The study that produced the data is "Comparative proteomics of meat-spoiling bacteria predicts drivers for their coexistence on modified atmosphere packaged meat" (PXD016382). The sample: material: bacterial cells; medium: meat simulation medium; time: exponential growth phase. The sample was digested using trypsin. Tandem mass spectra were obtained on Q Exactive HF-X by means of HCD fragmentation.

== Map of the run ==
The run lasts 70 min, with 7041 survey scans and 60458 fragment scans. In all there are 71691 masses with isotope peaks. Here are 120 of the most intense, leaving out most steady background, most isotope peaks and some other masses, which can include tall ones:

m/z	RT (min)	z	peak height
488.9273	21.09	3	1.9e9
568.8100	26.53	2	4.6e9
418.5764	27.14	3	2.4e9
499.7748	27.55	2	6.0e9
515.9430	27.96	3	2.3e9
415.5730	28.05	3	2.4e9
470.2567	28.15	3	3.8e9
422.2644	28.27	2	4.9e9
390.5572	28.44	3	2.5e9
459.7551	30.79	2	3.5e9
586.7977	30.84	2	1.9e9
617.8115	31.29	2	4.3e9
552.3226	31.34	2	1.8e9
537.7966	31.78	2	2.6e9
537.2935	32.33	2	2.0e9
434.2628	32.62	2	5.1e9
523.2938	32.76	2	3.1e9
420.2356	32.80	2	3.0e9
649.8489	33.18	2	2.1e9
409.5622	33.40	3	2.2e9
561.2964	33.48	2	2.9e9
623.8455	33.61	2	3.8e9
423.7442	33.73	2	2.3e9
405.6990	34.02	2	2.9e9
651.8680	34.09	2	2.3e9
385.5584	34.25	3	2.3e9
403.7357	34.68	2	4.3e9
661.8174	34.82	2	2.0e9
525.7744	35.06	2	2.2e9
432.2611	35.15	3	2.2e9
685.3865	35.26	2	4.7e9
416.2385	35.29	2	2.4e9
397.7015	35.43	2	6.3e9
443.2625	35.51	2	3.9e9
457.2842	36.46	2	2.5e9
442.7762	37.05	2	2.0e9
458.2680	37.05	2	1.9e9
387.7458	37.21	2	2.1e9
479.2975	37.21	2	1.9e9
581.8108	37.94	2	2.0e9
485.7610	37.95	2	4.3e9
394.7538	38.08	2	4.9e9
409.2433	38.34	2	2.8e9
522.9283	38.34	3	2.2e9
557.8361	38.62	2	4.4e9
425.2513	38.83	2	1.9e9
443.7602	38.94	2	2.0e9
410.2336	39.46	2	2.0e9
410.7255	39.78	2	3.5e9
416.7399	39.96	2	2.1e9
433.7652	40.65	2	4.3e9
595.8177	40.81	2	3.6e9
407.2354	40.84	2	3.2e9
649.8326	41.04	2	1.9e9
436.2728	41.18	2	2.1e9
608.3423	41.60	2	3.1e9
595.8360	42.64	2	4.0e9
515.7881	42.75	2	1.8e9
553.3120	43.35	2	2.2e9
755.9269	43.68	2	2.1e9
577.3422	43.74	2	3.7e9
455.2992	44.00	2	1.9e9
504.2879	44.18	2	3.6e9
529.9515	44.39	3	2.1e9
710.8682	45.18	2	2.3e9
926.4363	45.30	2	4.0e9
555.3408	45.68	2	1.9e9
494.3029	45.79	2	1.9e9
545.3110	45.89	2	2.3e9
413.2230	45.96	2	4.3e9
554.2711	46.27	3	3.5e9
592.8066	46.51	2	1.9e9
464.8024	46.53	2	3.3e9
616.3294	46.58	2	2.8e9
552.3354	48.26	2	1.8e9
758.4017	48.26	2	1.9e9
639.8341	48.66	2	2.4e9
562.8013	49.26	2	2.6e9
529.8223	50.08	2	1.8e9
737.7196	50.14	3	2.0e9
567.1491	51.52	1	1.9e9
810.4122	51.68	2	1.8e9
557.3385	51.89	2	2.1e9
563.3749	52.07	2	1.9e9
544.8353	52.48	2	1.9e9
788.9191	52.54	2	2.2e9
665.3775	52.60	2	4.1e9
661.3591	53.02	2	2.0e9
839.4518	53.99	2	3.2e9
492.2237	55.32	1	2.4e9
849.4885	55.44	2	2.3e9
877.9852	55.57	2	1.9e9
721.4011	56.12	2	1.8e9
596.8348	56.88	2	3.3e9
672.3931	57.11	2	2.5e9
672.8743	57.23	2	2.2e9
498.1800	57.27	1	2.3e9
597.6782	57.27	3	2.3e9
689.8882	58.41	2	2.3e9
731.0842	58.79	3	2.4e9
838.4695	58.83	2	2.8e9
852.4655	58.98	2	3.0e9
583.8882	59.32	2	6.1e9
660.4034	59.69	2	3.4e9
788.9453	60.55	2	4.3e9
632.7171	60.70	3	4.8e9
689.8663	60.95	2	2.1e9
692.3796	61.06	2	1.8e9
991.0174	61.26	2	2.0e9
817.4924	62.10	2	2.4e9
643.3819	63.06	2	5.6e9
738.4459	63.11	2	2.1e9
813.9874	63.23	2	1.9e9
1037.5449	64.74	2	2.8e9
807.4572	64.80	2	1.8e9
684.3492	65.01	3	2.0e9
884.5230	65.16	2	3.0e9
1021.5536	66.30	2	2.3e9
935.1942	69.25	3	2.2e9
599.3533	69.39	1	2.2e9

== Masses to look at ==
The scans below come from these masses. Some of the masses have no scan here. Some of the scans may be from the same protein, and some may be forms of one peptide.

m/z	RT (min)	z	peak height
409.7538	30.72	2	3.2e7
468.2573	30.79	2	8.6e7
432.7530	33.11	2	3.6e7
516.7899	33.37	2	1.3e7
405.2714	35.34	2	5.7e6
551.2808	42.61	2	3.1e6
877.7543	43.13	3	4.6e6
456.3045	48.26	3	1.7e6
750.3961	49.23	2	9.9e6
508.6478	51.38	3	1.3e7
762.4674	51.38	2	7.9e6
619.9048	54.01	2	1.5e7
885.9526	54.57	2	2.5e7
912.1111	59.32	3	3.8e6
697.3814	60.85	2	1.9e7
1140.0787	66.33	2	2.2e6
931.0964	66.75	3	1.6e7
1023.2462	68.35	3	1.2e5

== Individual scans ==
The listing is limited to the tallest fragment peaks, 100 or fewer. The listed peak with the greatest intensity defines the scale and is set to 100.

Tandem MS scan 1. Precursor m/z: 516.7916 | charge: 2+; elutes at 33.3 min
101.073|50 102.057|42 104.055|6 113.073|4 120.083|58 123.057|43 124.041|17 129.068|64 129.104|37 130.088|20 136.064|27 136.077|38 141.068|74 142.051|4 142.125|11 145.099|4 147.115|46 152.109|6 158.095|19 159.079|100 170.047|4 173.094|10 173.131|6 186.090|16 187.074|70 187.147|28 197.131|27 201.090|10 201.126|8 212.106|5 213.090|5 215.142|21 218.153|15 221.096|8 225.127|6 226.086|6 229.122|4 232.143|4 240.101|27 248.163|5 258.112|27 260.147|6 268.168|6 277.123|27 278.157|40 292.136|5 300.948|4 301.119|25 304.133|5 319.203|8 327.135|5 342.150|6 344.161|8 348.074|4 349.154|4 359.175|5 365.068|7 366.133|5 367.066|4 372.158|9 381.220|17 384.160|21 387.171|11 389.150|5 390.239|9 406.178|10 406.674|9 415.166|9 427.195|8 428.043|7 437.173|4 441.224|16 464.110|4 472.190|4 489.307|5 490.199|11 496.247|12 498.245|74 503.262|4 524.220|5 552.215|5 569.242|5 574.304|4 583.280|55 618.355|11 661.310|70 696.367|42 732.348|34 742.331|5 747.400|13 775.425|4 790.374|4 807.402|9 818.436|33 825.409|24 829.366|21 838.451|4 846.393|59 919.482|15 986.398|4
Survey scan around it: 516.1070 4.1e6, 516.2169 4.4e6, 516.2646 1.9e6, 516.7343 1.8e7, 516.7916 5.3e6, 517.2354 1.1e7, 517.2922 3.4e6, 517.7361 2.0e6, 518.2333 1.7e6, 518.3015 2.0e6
Fragment matches: y1+ +K (147.115) | y2+ +T (248.163) | y3+ +A (319.203) | y4+ +A (390.239) | y5+ +V (489.307) | y6+ +E (618.355) | y7+ +E (747.400) | y8+ +A (818.436) | y9+ +T (919.482) | b2+ +LT (215.142) | y1-H2O+ (129.104) | y1-NH3+ (130.088) | b2-H2O+ (197.131) | b3-H2O+ (268.168) | b7-H2O+ (696.367) | a2+ (187.147) | immonium E (102.057)
Best candidate: LTAEEVAATK [0.99]
From: Carboxylesterase (yodD, A0A1D2KER2)
Probably mixed in: GENAYGYMK [z=2] - b2+ (187.074) | y2+ (278.157) | b3+ (301.119) | b4+ (372.158) | y3+ (441.224) | y4+ (498.245) | y5+ (661.310) | y6+ (732.348) | y7+ (846.393)

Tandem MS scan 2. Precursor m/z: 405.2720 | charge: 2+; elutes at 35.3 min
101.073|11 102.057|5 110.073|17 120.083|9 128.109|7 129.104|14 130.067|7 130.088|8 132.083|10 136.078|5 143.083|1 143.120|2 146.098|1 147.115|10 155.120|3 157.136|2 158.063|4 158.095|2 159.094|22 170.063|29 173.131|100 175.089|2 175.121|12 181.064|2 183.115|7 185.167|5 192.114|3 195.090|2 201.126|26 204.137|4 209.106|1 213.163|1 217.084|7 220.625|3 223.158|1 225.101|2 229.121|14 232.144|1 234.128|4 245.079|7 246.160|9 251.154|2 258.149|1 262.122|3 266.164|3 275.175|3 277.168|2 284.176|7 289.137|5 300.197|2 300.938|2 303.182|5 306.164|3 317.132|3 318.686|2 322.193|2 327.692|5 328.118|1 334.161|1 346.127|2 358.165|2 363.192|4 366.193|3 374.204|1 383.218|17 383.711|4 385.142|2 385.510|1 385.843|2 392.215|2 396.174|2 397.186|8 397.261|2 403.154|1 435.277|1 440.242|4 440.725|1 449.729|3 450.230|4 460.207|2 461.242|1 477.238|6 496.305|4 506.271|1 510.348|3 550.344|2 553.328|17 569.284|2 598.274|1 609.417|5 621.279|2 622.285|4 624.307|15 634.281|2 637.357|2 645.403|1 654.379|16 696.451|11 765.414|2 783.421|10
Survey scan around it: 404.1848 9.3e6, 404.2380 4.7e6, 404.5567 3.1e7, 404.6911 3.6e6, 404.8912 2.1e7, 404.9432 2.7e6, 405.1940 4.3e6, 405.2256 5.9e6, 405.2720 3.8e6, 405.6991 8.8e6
Fragment matches: y1+ +K (147.115) | y2+ +H (284.176) | y3+ +I (397.261) | y4+ +L (510.348) | y5+ +V (609.417) | y6+ +S (696.451) | b2+ +IS (201.126) | b3+ +V (300.197) | y1-H2O+ (129.104) | y1-NH3+ (130.088) | y2-H2O+ (266.164) | b2-H2O+ (183.115) | a2+ (173.131) | immonium H (110.073)
Best candidate: ISVLIHK [0.99]
From: Uncharacterized protein (BTBSAS_10172, A0A1D2LE98)

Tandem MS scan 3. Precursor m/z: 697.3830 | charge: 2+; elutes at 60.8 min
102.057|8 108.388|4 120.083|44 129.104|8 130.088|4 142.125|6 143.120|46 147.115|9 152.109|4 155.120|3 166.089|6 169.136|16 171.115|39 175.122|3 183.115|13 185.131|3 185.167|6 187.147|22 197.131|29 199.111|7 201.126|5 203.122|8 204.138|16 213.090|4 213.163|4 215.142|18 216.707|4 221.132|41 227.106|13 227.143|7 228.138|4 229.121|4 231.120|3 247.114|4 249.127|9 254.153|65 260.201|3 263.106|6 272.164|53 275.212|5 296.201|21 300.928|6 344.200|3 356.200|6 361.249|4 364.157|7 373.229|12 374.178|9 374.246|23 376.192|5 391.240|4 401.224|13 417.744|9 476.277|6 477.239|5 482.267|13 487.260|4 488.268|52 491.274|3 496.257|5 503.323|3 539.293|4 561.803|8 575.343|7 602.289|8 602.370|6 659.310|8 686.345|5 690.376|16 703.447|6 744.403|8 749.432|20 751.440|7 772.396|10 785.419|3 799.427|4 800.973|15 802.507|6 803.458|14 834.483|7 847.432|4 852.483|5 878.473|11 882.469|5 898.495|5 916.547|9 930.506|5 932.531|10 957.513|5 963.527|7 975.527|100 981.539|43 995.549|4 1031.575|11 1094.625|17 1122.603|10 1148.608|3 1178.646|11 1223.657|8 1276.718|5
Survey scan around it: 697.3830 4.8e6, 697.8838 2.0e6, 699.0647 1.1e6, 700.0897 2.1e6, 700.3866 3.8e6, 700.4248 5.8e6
Fragment matches: y1+ +K (147.115) | y2+ +G (204.138) | y4+ +GI (374.246) | y7+ +FID (749.432) | y8+ +E (878.473) | y9+ +P (975.527) | y9++ (488.268) | y10+ +F (1122.603) | y10++ (561.803) | y11+ +T (1223.657) | b2+ +GI (171.115) | b3+ +T (272.164) | y1-H2O+ (129.104) | y1-NH3+ (130.088) | y9-H2O+ (957.513) | b3-H2O+ (254.153) | b4-H2O+ (401.224) | a2+ (143.120) | IT-CO internal (187.147) | IT-H2O internal (197.131) | PE-CO internal (199.111) | ID-CO internal (201.126) | IT internal (215.142) | TF-CO internal (221.132) | PE internal (227.106) | GIG internal (228.138) | ID internal (229.121) | TF internal (249.127) | FPE internal (374.178) | FID internal (376.192) | PEFI internal (487.260) | PEFID internal (602.289) | PEFIDG internal (659.310) | immonium E (102.057) | immonium F (120.083)
Best candidate: GITFPEFIDGIGK [0.99]
From: Uncharacterized protein (BTBSAS_10172, A0A1D2LE98)

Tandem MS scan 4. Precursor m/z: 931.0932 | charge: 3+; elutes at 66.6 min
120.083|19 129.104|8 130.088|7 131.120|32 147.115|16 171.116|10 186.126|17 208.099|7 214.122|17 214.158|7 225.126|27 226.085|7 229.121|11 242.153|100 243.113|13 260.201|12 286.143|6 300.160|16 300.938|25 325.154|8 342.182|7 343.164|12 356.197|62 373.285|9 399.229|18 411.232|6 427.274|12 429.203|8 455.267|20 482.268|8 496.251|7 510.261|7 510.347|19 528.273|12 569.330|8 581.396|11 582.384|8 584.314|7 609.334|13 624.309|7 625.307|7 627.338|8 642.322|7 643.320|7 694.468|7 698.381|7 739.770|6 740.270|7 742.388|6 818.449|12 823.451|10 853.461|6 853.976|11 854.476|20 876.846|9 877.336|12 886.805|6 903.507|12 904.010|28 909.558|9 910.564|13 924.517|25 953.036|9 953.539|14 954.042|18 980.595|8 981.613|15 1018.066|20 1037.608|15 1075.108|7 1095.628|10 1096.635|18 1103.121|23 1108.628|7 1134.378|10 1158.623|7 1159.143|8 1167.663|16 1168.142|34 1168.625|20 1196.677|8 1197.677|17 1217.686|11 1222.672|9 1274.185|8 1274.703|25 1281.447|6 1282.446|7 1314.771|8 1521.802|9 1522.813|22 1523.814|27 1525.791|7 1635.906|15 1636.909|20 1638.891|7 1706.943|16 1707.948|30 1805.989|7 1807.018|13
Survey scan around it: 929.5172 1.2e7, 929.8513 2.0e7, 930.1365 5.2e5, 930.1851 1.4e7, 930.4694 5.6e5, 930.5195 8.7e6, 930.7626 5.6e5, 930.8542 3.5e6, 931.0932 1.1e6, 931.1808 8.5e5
Fragment matches: no assignments
Best candidate: no confident match

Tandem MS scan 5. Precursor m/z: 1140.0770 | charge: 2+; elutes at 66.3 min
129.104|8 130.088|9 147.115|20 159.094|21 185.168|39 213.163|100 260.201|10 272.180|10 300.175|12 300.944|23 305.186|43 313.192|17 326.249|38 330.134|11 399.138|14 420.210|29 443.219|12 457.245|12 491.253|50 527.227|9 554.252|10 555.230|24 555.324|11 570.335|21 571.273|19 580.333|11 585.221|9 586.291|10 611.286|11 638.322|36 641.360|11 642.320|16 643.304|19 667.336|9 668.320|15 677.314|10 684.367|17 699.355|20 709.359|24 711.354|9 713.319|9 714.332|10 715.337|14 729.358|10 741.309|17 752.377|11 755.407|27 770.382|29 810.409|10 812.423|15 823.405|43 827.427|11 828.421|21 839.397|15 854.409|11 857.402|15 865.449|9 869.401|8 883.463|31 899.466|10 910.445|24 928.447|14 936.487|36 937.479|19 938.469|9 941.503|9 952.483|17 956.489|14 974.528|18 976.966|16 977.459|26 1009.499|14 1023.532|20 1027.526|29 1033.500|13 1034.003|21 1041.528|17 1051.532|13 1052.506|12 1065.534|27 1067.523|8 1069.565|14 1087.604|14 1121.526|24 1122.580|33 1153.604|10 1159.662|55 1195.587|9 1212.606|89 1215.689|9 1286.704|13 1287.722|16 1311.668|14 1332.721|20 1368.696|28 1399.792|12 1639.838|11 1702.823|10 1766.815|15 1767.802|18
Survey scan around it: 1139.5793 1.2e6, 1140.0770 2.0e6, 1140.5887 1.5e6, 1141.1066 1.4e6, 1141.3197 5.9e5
Fragment matches: no assignments
Best candidate: none found

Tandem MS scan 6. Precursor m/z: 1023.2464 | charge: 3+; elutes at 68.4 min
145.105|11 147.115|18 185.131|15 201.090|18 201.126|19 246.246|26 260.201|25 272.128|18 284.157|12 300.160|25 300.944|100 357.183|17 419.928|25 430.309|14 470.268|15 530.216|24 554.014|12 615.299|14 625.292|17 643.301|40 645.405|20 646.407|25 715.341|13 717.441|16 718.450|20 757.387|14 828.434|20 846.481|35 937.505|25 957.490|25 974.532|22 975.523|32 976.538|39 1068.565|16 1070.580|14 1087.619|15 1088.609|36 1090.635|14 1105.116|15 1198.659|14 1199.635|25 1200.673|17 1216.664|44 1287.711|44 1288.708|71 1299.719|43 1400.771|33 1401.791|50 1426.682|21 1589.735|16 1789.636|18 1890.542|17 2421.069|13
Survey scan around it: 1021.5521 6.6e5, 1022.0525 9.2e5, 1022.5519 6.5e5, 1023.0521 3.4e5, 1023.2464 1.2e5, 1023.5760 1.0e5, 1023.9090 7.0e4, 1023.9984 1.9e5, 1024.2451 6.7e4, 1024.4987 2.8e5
Fragment matches: no assignments
Best candidate: no peptide assigned

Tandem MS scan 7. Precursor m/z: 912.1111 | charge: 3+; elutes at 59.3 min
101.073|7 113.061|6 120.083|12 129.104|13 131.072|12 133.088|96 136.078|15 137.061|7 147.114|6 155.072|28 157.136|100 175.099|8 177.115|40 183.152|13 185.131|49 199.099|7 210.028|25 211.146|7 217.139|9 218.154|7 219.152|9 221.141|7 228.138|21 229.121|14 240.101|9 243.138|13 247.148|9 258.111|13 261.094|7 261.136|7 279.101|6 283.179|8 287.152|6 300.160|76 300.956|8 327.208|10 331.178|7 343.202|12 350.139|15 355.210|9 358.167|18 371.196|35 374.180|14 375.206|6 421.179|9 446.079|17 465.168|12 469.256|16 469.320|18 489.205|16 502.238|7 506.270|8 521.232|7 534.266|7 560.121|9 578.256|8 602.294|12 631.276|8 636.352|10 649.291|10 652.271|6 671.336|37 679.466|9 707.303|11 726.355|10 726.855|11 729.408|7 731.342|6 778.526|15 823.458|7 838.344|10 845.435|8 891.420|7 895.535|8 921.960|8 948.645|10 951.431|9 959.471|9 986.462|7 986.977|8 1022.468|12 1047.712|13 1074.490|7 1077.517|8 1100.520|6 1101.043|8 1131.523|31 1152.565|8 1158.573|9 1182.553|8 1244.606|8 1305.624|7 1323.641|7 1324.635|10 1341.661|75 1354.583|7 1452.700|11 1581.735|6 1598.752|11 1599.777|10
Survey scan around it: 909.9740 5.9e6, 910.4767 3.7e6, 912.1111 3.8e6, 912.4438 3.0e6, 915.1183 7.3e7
Fragment matches: no assignments
Best candidate: unassigned

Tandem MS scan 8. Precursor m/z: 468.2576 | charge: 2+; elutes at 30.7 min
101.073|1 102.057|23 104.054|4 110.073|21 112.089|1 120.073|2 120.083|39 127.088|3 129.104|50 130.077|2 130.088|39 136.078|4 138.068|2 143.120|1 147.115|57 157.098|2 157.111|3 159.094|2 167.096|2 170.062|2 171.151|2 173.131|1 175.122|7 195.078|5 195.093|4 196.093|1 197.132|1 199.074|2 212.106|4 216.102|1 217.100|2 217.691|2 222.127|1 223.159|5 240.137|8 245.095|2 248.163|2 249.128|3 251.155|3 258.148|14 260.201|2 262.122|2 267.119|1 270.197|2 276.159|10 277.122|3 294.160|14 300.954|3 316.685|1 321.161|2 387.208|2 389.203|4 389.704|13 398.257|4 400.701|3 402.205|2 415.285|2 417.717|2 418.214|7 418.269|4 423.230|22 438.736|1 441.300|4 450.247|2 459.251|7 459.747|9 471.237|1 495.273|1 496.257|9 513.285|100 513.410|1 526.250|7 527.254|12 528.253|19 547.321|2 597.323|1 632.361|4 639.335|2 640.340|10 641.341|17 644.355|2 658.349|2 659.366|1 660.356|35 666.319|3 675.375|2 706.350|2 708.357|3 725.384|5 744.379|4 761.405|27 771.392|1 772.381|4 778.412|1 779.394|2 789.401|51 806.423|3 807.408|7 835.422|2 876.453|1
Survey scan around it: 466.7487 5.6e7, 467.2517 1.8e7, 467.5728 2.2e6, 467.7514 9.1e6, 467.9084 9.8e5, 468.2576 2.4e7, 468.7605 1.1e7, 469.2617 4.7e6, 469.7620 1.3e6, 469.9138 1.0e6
Fragment matches: y1+ +K (147.115) | y2+ +E (276.159) | y3+ +F (423.230) | y6+ +GAD (666.319) | b2+ +RL (270.197) | b4+ +GA (398.257) | b5+ +D (513.285) | b6+ +F (660.356) | b7+ +E (789.401) | y1-H2O+ (129.104) | y1-NH3+ (130.088) | y2-H2O+ (258.148) | b5-H2O+ (495.273) | b5-NH3+ (496.257) | b7-H2O+ (771.392) | b7-NH3+ (772.381) | a6+ (632.361) | a7+ (761.405) | precursor-H2O++ (459.251) | precursor-NH3++ (459.747) | FE-CO internal (249.128) | FE internal (277.122) | immonium E (102.057) | immonium R-NH3 (112.089) | immonium F (120.083)
Best candidate: RLGADFEK [0.99]
From: Uncharacterized protein (BTBSAS_30072, A0A1D2K4H5)

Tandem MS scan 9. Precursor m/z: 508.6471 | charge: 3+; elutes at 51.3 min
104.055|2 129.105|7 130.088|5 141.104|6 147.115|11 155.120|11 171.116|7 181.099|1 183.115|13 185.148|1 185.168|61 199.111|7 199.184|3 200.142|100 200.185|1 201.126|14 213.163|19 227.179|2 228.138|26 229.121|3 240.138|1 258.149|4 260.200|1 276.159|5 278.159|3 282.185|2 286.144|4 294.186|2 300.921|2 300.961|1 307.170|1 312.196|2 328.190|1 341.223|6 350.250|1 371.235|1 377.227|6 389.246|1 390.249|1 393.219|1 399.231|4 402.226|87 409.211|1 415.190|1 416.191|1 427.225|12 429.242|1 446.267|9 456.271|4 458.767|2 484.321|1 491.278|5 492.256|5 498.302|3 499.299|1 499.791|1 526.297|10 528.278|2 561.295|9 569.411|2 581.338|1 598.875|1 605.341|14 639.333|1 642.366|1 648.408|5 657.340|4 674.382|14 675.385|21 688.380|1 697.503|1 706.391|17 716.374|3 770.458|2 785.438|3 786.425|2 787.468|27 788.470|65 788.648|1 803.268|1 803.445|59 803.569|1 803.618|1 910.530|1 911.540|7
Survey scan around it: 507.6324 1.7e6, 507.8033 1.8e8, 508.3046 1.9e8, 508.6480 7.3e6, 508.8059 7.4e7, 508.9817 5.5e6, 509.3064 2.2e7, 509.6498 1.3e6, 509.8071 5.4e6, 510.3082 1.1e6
Fragment matches: y1+ +K (147.115) | y2+ +I (260.200) | y5+ +PLV (569.411) | y6+ +K (697.503) | y10++ (598.875) | y11++ +V (648.408) | b2+ +DI (229.121) | b3+ +V (328.190) | y1-H2O+ (129.105) | y1-NH3+ (130.088) | a2+ (201.126)
Best candidate: DIVEEQLKPLVIK [0.90]
From: phosphoenolpyruvate--glycerone phosphotransferase (dhaM, A0A1D2K391)
Probably mixed in: NILLDGLEK [z=2] - b2+ (228.138) | y2+ (276.159) | b3+ (341.223) | y3+ (389.246) | y4+ (446.267) | y5+ (561.295) | y6+ (674.382) | y7+ (787.468)

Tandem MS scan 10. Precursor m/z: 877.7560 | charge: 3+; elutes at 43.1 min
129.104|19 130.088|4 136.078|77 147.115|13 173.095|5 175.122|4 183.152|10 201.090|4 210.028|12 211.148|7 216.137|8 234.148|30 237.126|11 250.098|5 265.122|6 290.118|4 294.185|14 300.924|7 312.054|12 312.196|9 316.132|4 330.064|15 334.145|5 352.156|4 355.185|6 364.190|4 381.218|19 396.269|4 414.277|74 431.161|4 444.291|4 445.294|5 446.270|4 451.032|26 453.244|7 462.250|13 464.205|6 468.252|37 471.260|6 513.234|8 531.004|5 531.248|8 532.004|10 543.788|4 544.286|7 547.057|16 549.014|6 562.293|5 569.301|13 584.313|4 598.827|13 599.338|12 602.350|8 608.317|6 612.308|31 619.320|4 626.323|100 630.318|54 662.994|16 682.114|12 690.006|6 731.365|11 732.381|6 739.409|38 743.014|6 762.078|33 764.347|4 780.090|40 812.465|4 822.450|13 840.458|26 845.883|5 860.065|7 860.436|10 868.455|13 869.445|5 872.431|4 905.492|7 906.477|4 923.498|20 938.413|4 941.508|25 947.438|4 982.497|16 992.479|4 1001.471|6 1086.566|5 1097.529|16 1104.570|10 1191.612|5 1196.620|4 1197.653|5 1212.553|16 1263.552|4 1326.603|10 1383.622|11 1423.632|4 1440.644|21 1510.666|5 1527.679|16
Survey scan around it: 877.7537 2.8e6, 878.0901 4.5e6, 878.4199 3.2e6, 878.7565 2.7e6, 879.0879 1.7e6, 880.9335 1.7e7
Fragment matches: y1+ +K (147.115) | y2+ +S (234.148) | y3+ +F (381.218) | y4+ +S (468.252) | y5+ +T (569.301) | y6+ +G (626.323) | y7+ +I (739.409) | y8+ +E (868.455) | y9+ +N (982.497) | y10+ +D (1097.529) | y11+ +D (1212.553) | y12+ +N (1326.603) | y13+ +G (1383.622) | y14+ +G (1440.644) | y15+ +S (1527.679) | y15++ (764.347) | y16++ +Y (845.883) | y19++ +PIT (1001.471) | b2+ +EA (201.090) | b5+ +SKD (531.248) | b6+ +V (630.318) | b7++ +P (364.190) | b8+ +I (840.458) | b9+ +T (941.508) | b9++ (471.260) | b10+ +Y (1104.570) | b11+ +S (1191.612) | y1-H2O+ (129.104) | y1-NH3+ (130.088) | y2-H2O+ (216.137) | y6-H2O+ (608.317) | b5-H2O+ (513.234) | b6-H2O+ (612.308) | b7-H2O++ (355.185) | b8-H2O+ (822.450) | b9-H2O+ (923.498) | b9-H2O++ (462.250) | b10-H2O+ (1086.566) | b10-H2O++ (543.788) | b18-NH3++ (938.413) | a2+ (173.095) | a8+ (812.465) | PI-CO internal (183.152) | PI internal (211.148) | TY-CO internal (237.126) | TY internal (265.122) | PIT-H2O internal (294.185) | PIT internal (312.196) | SGGN internal (316.132) | TYS-H2O internal (334.145) | TYS internal (352.156) | PITYS internal (562.293) | PITYSG internal (619.320) | immonium Y (136.078)
Best candidate: EASKDVPITYSGGNDDNEIGTSFSK [0.99]
From: phosphoenolpyruvate--glycerone phosphotransferase (dhaM, A0A1D2K391)

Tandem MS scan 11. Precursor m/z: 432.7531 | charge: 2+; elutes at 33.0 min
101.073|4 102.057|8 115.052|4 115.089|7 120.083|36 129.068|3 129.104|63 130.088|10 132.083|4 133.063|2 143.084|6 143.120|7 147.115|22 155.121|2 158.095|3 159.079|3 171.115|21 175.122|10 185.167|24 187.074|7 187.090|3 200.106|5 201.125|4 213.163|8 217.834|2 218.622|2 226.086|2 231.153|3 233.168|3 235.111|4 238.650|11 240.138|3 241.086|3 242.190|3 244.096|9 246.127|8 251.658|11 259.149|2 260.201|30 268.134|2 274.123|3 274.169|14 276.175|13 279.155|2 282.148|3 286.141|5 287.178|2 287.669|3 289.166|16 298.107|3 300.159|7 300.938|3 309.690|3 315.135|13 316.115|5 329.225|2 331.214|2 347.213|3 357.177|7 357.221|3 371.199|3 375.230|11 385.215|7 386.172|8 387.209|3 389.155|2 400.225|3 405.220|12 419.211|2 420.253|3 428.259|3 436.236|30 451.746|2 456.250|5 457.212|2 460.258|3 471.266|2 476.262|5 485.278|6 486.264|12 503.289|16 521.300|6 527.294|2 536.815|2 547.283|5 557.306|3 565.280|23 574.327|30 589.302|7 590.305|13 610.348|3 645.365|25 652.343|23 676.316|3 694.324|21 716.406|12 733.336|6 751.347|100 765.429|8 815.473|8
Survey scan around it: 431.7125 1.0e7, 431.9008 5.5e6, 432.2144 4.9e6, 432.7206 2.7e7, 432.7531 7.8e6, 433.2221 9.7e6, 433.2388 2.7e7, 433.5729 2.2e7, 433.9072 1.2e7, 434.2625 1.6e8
Fragment matches: y1+ +K (147.115) | y4+ +SSV (420.253) | y5+ +T (521.300) | y6+ +M (652.343) | y7+ +L (765.429) | b2+ +VL (213.163) | y1-H2O+ (129.104) | y1-NH3+ (130.088) | y5-H2O+ (503.289) | a2+ (185.167)
Best candidate: VLMTSSVK [0.90]
From: ABC transporter permease (BTBSAS_90115, A0A1D2KYL0)

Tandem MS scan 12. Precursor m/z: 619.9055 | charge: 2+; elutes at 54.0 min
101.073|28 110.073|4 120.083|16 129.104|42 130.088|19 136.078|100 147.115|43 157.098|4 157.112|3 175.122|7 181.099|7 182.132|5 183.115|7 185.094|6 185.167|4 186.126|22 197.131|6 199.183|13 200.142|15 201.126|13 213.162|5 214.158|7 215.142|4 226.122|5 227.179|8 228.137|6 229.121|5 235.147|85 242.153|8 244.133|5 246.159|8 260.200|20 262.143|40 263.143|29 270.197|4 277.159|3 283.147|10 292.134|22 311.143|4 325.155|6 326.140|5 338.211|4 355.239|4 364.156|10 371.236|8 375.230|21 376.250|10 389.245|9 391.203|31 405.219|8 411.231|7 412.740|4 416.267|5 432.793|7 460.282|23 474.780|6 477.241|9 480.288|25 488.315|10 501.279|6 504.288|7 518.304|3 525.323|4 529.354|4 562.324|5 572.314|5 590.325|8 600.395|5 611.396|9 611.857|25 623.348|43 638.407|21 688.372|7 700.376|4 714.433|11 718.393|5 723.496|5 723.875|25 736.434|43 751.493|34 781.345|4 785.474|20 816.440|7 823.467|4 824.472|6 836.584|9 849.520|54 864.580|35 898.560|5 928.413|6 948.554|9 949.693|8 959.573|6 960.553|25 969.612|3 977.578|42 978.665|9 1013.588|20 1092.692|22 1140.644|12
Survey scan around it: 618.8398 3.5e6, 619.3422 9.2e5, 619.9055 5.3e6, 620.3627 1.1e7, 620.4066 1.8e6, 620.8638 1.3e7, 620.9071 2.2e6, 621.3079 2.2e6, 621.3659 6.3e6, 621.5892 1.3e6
Fragment matches: y1+ +K (147.115) | y2+ +D (262.143) | y3+ +L (375.230) | y4+ +L (488.315) | y9+ (969.612) | b2+ +RL (270.197) | b5+ +PSA (525.323) | b6+ +L (638.407) | b7+ +L (751.493) | b7++ (376.250) | b8+ +L (864.580) | b8++ (432.793) | b10+ +LD (1092.692) | y1-H2O+ (129.104) | y1-NH3+ (130.088) | y2-H2O+ (244.133) | a7+ (723.496) | a8+ (836.584) | precursor-NH3++ (611.396)
Best candidate: RLPSALLLLDK [0.99]
From: Uncharacterized protein (BTBSAS_10172, A0A1D2LE98)
Probably mixed in: QVDIANALGIAR [z=2] - y1+ (175.122) | b2+ (228.137) | y2+ (246.159) | y4+ (416.267) | y5+ (529.354) | y6+ (600.395) | y7+ (714.433) | y8+ (785.474) | y9+ (898.560) | y10+ (1013.588)

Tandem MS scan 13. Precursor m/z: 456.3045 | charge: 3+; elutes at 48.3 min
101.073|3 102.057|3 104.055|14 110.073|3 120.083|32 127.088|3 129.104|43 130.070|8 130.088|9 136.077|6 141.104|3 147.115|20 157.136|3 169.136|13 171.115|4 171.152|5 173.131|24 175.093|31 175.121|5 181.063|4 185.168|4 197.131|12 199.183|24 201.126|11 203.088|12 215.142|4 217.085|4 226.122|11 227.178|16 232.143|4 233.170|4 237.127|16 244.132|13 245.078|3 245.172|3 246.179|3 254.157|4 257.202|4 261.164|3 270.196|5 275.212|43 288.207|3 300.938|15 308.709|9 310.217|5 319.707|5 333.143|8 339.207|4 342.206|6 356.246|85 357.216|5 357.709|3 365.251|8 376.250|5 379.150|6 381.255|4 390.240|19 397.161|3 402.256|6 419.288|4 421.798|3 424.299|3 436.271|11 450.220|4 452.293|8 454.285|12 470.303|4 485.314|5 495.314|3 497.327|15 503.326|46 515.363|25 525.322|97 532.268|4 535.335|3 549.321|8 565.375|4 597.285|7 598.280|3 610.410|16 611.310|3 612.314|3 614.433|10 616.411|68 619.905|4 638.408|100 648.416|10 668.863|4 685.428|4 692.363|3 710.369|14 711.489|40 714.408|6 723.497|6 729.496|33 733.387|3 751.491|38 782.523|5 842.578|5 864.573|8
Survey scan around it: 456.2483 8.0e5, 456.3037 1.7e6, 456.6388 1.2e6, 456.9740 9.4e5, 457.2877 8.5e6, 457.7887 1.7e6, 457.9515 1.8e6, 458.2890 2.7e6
Against scan 12, the neutral mass is about 128.10 Da heavier. Shared peaks include scan 12's b2+, b5+, b6+, b7+, b7++, b8+ and y1+. Moved by the same mass: scan 12's y2+ to 390.240 (y3+ here), y3+ to 503.326 (y4+ here), y4+ to 616.411 (y5+ here).
Fragment matches: y1+ +K (147.115) | y2+ +K (275.212) | y3+ +D (390.240) | y4+ +L (503.326) | y5+ +L (616.411) | y5++ (308.709) | y6+ +L (729.496) | y6++ (365.251) | y7+ +L (842.578) | y7++ (421.798) | b2+ +RL (270.196) | b4+ +PS (454.285) | b5+ +A (525.322) | b6+ +L (638.408) | b6++ (319.707) | b7+ +L (751.491) | b7++ (376.250) | b8+ +L (864.573) | y1-H2O+ (129.104) | y1-NH3+ (130.088) | y2-H2O+ (257.202) | y4-H2O+ (485.314) | y6-H2O+ (711.489) | y6-H2O++ (356.246) | b2-NH3++ (127.088) | b3-H2O++ (175.121) | b4-H2O+ (436.271) | b5-H2O++ (254.157) | a5+ (497.327) | a6+ (610.410) | a7+ (723.497) | LL-CO internal (199.183) | LL internal (227.178) | DK internal (244.132) | LLD internal (342.206) | LDK internal (357.216) | LLDK internal (470.303)
Best candidate: RLPSALLLLDKK [0.99]
From: Uncharacterized protein (BTBSAS_10172, A0A1D2LE98)

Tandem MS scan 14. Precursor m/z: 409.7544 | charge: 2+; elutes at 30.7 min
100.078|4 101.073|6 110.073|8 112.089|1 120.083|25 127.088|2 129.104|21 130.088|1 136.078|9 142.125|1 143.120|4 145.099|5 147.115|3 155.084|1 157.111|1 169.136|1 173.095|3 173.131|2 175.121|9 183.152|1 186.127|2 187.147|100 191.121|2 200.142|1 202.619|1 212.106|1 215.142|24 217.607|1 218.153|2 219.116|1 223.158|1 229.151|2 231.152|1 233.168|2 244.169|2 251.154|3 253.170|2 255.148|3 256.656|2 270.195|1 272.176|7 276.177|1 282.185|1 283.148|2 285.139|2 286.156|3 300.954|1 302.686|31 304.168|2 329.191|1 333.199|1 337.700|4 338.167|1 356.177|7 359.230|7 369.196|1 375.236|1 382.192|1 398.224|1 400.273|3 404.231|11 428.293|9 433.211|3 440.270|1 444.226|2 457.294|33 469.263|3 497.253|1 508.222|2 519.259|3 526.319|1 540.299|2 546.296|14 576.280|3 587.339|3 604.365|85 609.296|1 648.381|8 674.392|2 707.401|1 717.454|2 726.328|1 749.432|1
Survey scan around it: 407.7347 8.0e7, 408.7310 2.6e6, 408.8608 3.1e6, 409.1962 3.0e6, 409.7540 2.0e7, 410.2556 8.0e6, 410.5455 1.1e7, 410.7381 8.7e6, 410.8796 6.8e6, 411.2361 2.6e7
Fragment matches: y1+ +R (175.121) | y2+ +P (272.176) | y3+ +K (400.273) | y4+ +G (457.294) | y4++ (229.151) | y5+ +F (604.365) | y5++ (302.686) | y6+ +L (717.454) | y6++ (359.230) | b2+ +TL (215.142) | y1-H2O+ (157.111) | y2-NH3+ (255.148) | y4-NH3+ (440.270) | y5-NH3+ (587.339) | a2+ (187.147) | GK internal (186.127) | FGK internal (333.199) | immonium R-NH3 (112.089) | immonium F (120.083)
Best candidate: TLFGKPR [0.99]
From: Uncharacterized protein (BTBSAS_10172, A0A1D2LE98)
Probably mixed in: AFHLANGDTQR [z=3] - b2+ (219.116) | b3+ (356.177) | y3+ (404.231) | b4+ (469.263) | y4+ (519.259) | b5+ (540.299) | y5+ (576.280)

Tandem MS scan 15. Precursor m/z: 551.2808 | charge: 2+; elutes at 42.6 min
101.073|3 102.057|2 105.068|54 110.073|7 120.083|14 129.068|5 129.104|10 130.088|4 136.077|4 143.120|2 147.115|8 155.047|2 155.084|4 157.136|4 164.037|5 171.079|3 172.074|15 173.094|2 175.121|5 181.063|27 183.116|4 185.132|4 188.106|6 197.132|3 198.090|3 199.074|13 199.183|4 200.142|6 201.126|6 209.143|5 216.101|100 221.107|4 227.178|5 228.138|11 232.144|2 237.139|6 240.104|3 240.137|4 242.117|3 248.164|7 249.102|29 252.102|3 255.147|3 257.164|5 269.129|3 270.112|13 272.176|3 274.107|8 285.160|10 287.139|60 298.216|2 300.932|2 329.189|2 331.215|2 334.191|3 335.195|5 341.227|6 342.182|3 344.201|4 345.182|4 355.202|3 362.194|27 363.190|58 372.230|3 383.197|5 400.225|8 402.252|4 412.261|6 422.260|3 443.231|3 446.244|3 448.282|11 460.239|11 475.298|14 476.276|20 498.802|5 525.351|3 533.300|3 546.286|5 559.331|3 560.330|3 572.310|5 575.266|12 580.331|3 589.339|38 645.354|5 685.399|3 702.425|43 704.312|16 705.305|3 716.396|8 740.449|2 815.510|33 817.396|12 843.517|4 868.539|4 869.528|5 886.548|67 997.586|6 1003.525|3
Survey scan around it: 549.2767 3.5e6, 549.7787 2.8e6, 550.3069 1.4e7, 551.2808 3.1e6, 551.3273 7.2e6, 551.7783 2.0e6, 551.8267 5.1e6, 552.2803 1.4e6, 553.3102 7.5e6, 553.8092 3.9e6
Fragment matches: y1+ +R (175.121) | y2+ +P (272.176) | y4+ +GM (460.239) | y5+ +N[Deamidated] (575.266) | y6+ +E (704.312) | y7+ +L (817.396) | b2+ +GN (172.074) | b3+ +I (285.160) | y2-NH3+ (255.147) | b2-NH3+ (155.047) | a3+ (257.164) | immonium E (102.057)
Best candidate: GNILEN[Deamidated]GMPR [0.90]
From: Carboxylesterase (yodD, A0A1D2KER2)

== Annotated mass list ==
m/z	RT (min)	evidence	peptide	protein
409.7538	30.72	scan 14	TLFGKPR	Uncharacterized protein (A0A1D2LE98)
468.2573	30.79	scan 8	RLGADFEK	Uncharacterized protein (A0A1D2K4H5)
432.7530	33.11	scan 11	VLMTSSVK	ABC transporter permease (A0A1D2KYL0)
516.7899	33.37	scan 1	LTAEEVAATK	yodD
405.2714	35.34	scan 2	ISVLIHK	Uncharacterized protein (A0A1D2LE98)
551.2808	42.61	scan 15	GNILEN[Deamidated]GMPR	yodD
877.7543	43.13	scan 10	EASKDVPITYSGGNDDNEIGTSFSK	dhaM
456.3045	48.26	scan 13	RLPSALLLLDKK	Uncharacterized protein (A0A1D2LE98)
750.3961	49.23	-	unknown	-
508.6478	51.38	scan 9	DIVEEQLKPLVIK	dhaM
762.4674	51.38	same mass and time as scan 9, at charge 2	DIVEEQLKPLVIK	dhaM
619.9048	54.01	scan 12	RLPSALLLLDK	Uncharacterized protein (A0A1D2LE98)
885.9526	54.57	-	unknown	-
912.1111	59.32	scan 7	unknown	-
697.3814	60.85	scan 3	GITFPEFIDGIGK	Uncharacterized protein (A0A1D2LE98)
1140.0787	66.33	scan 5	unknown	-
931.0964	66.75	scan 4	unknown	-
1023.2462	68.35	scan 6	unknown	-

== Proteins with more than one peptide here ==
- Scans 1 and 15: 2 peptides of Carboxylesterase (yodD, A0A1D2KER2). These scans cover residues 46-55 and 184-193 of its 201 residues.
- Scans 2, 3, 12, 13 and 14: 5 peptides of Uncharacterized protein (BTBSAS_10172, A0A1D2LE98). These scans cover residues 27-39, 41-52, 164-170 and 172-178 of its 258 residues.
- Scans 9 and 10: 2 peptides of phosphoenolpyruvate--glycerone phosphotransferase (dhaM, A0A1D2K391). These scans cover residues 25-49 and 111-123 of its 123 residues.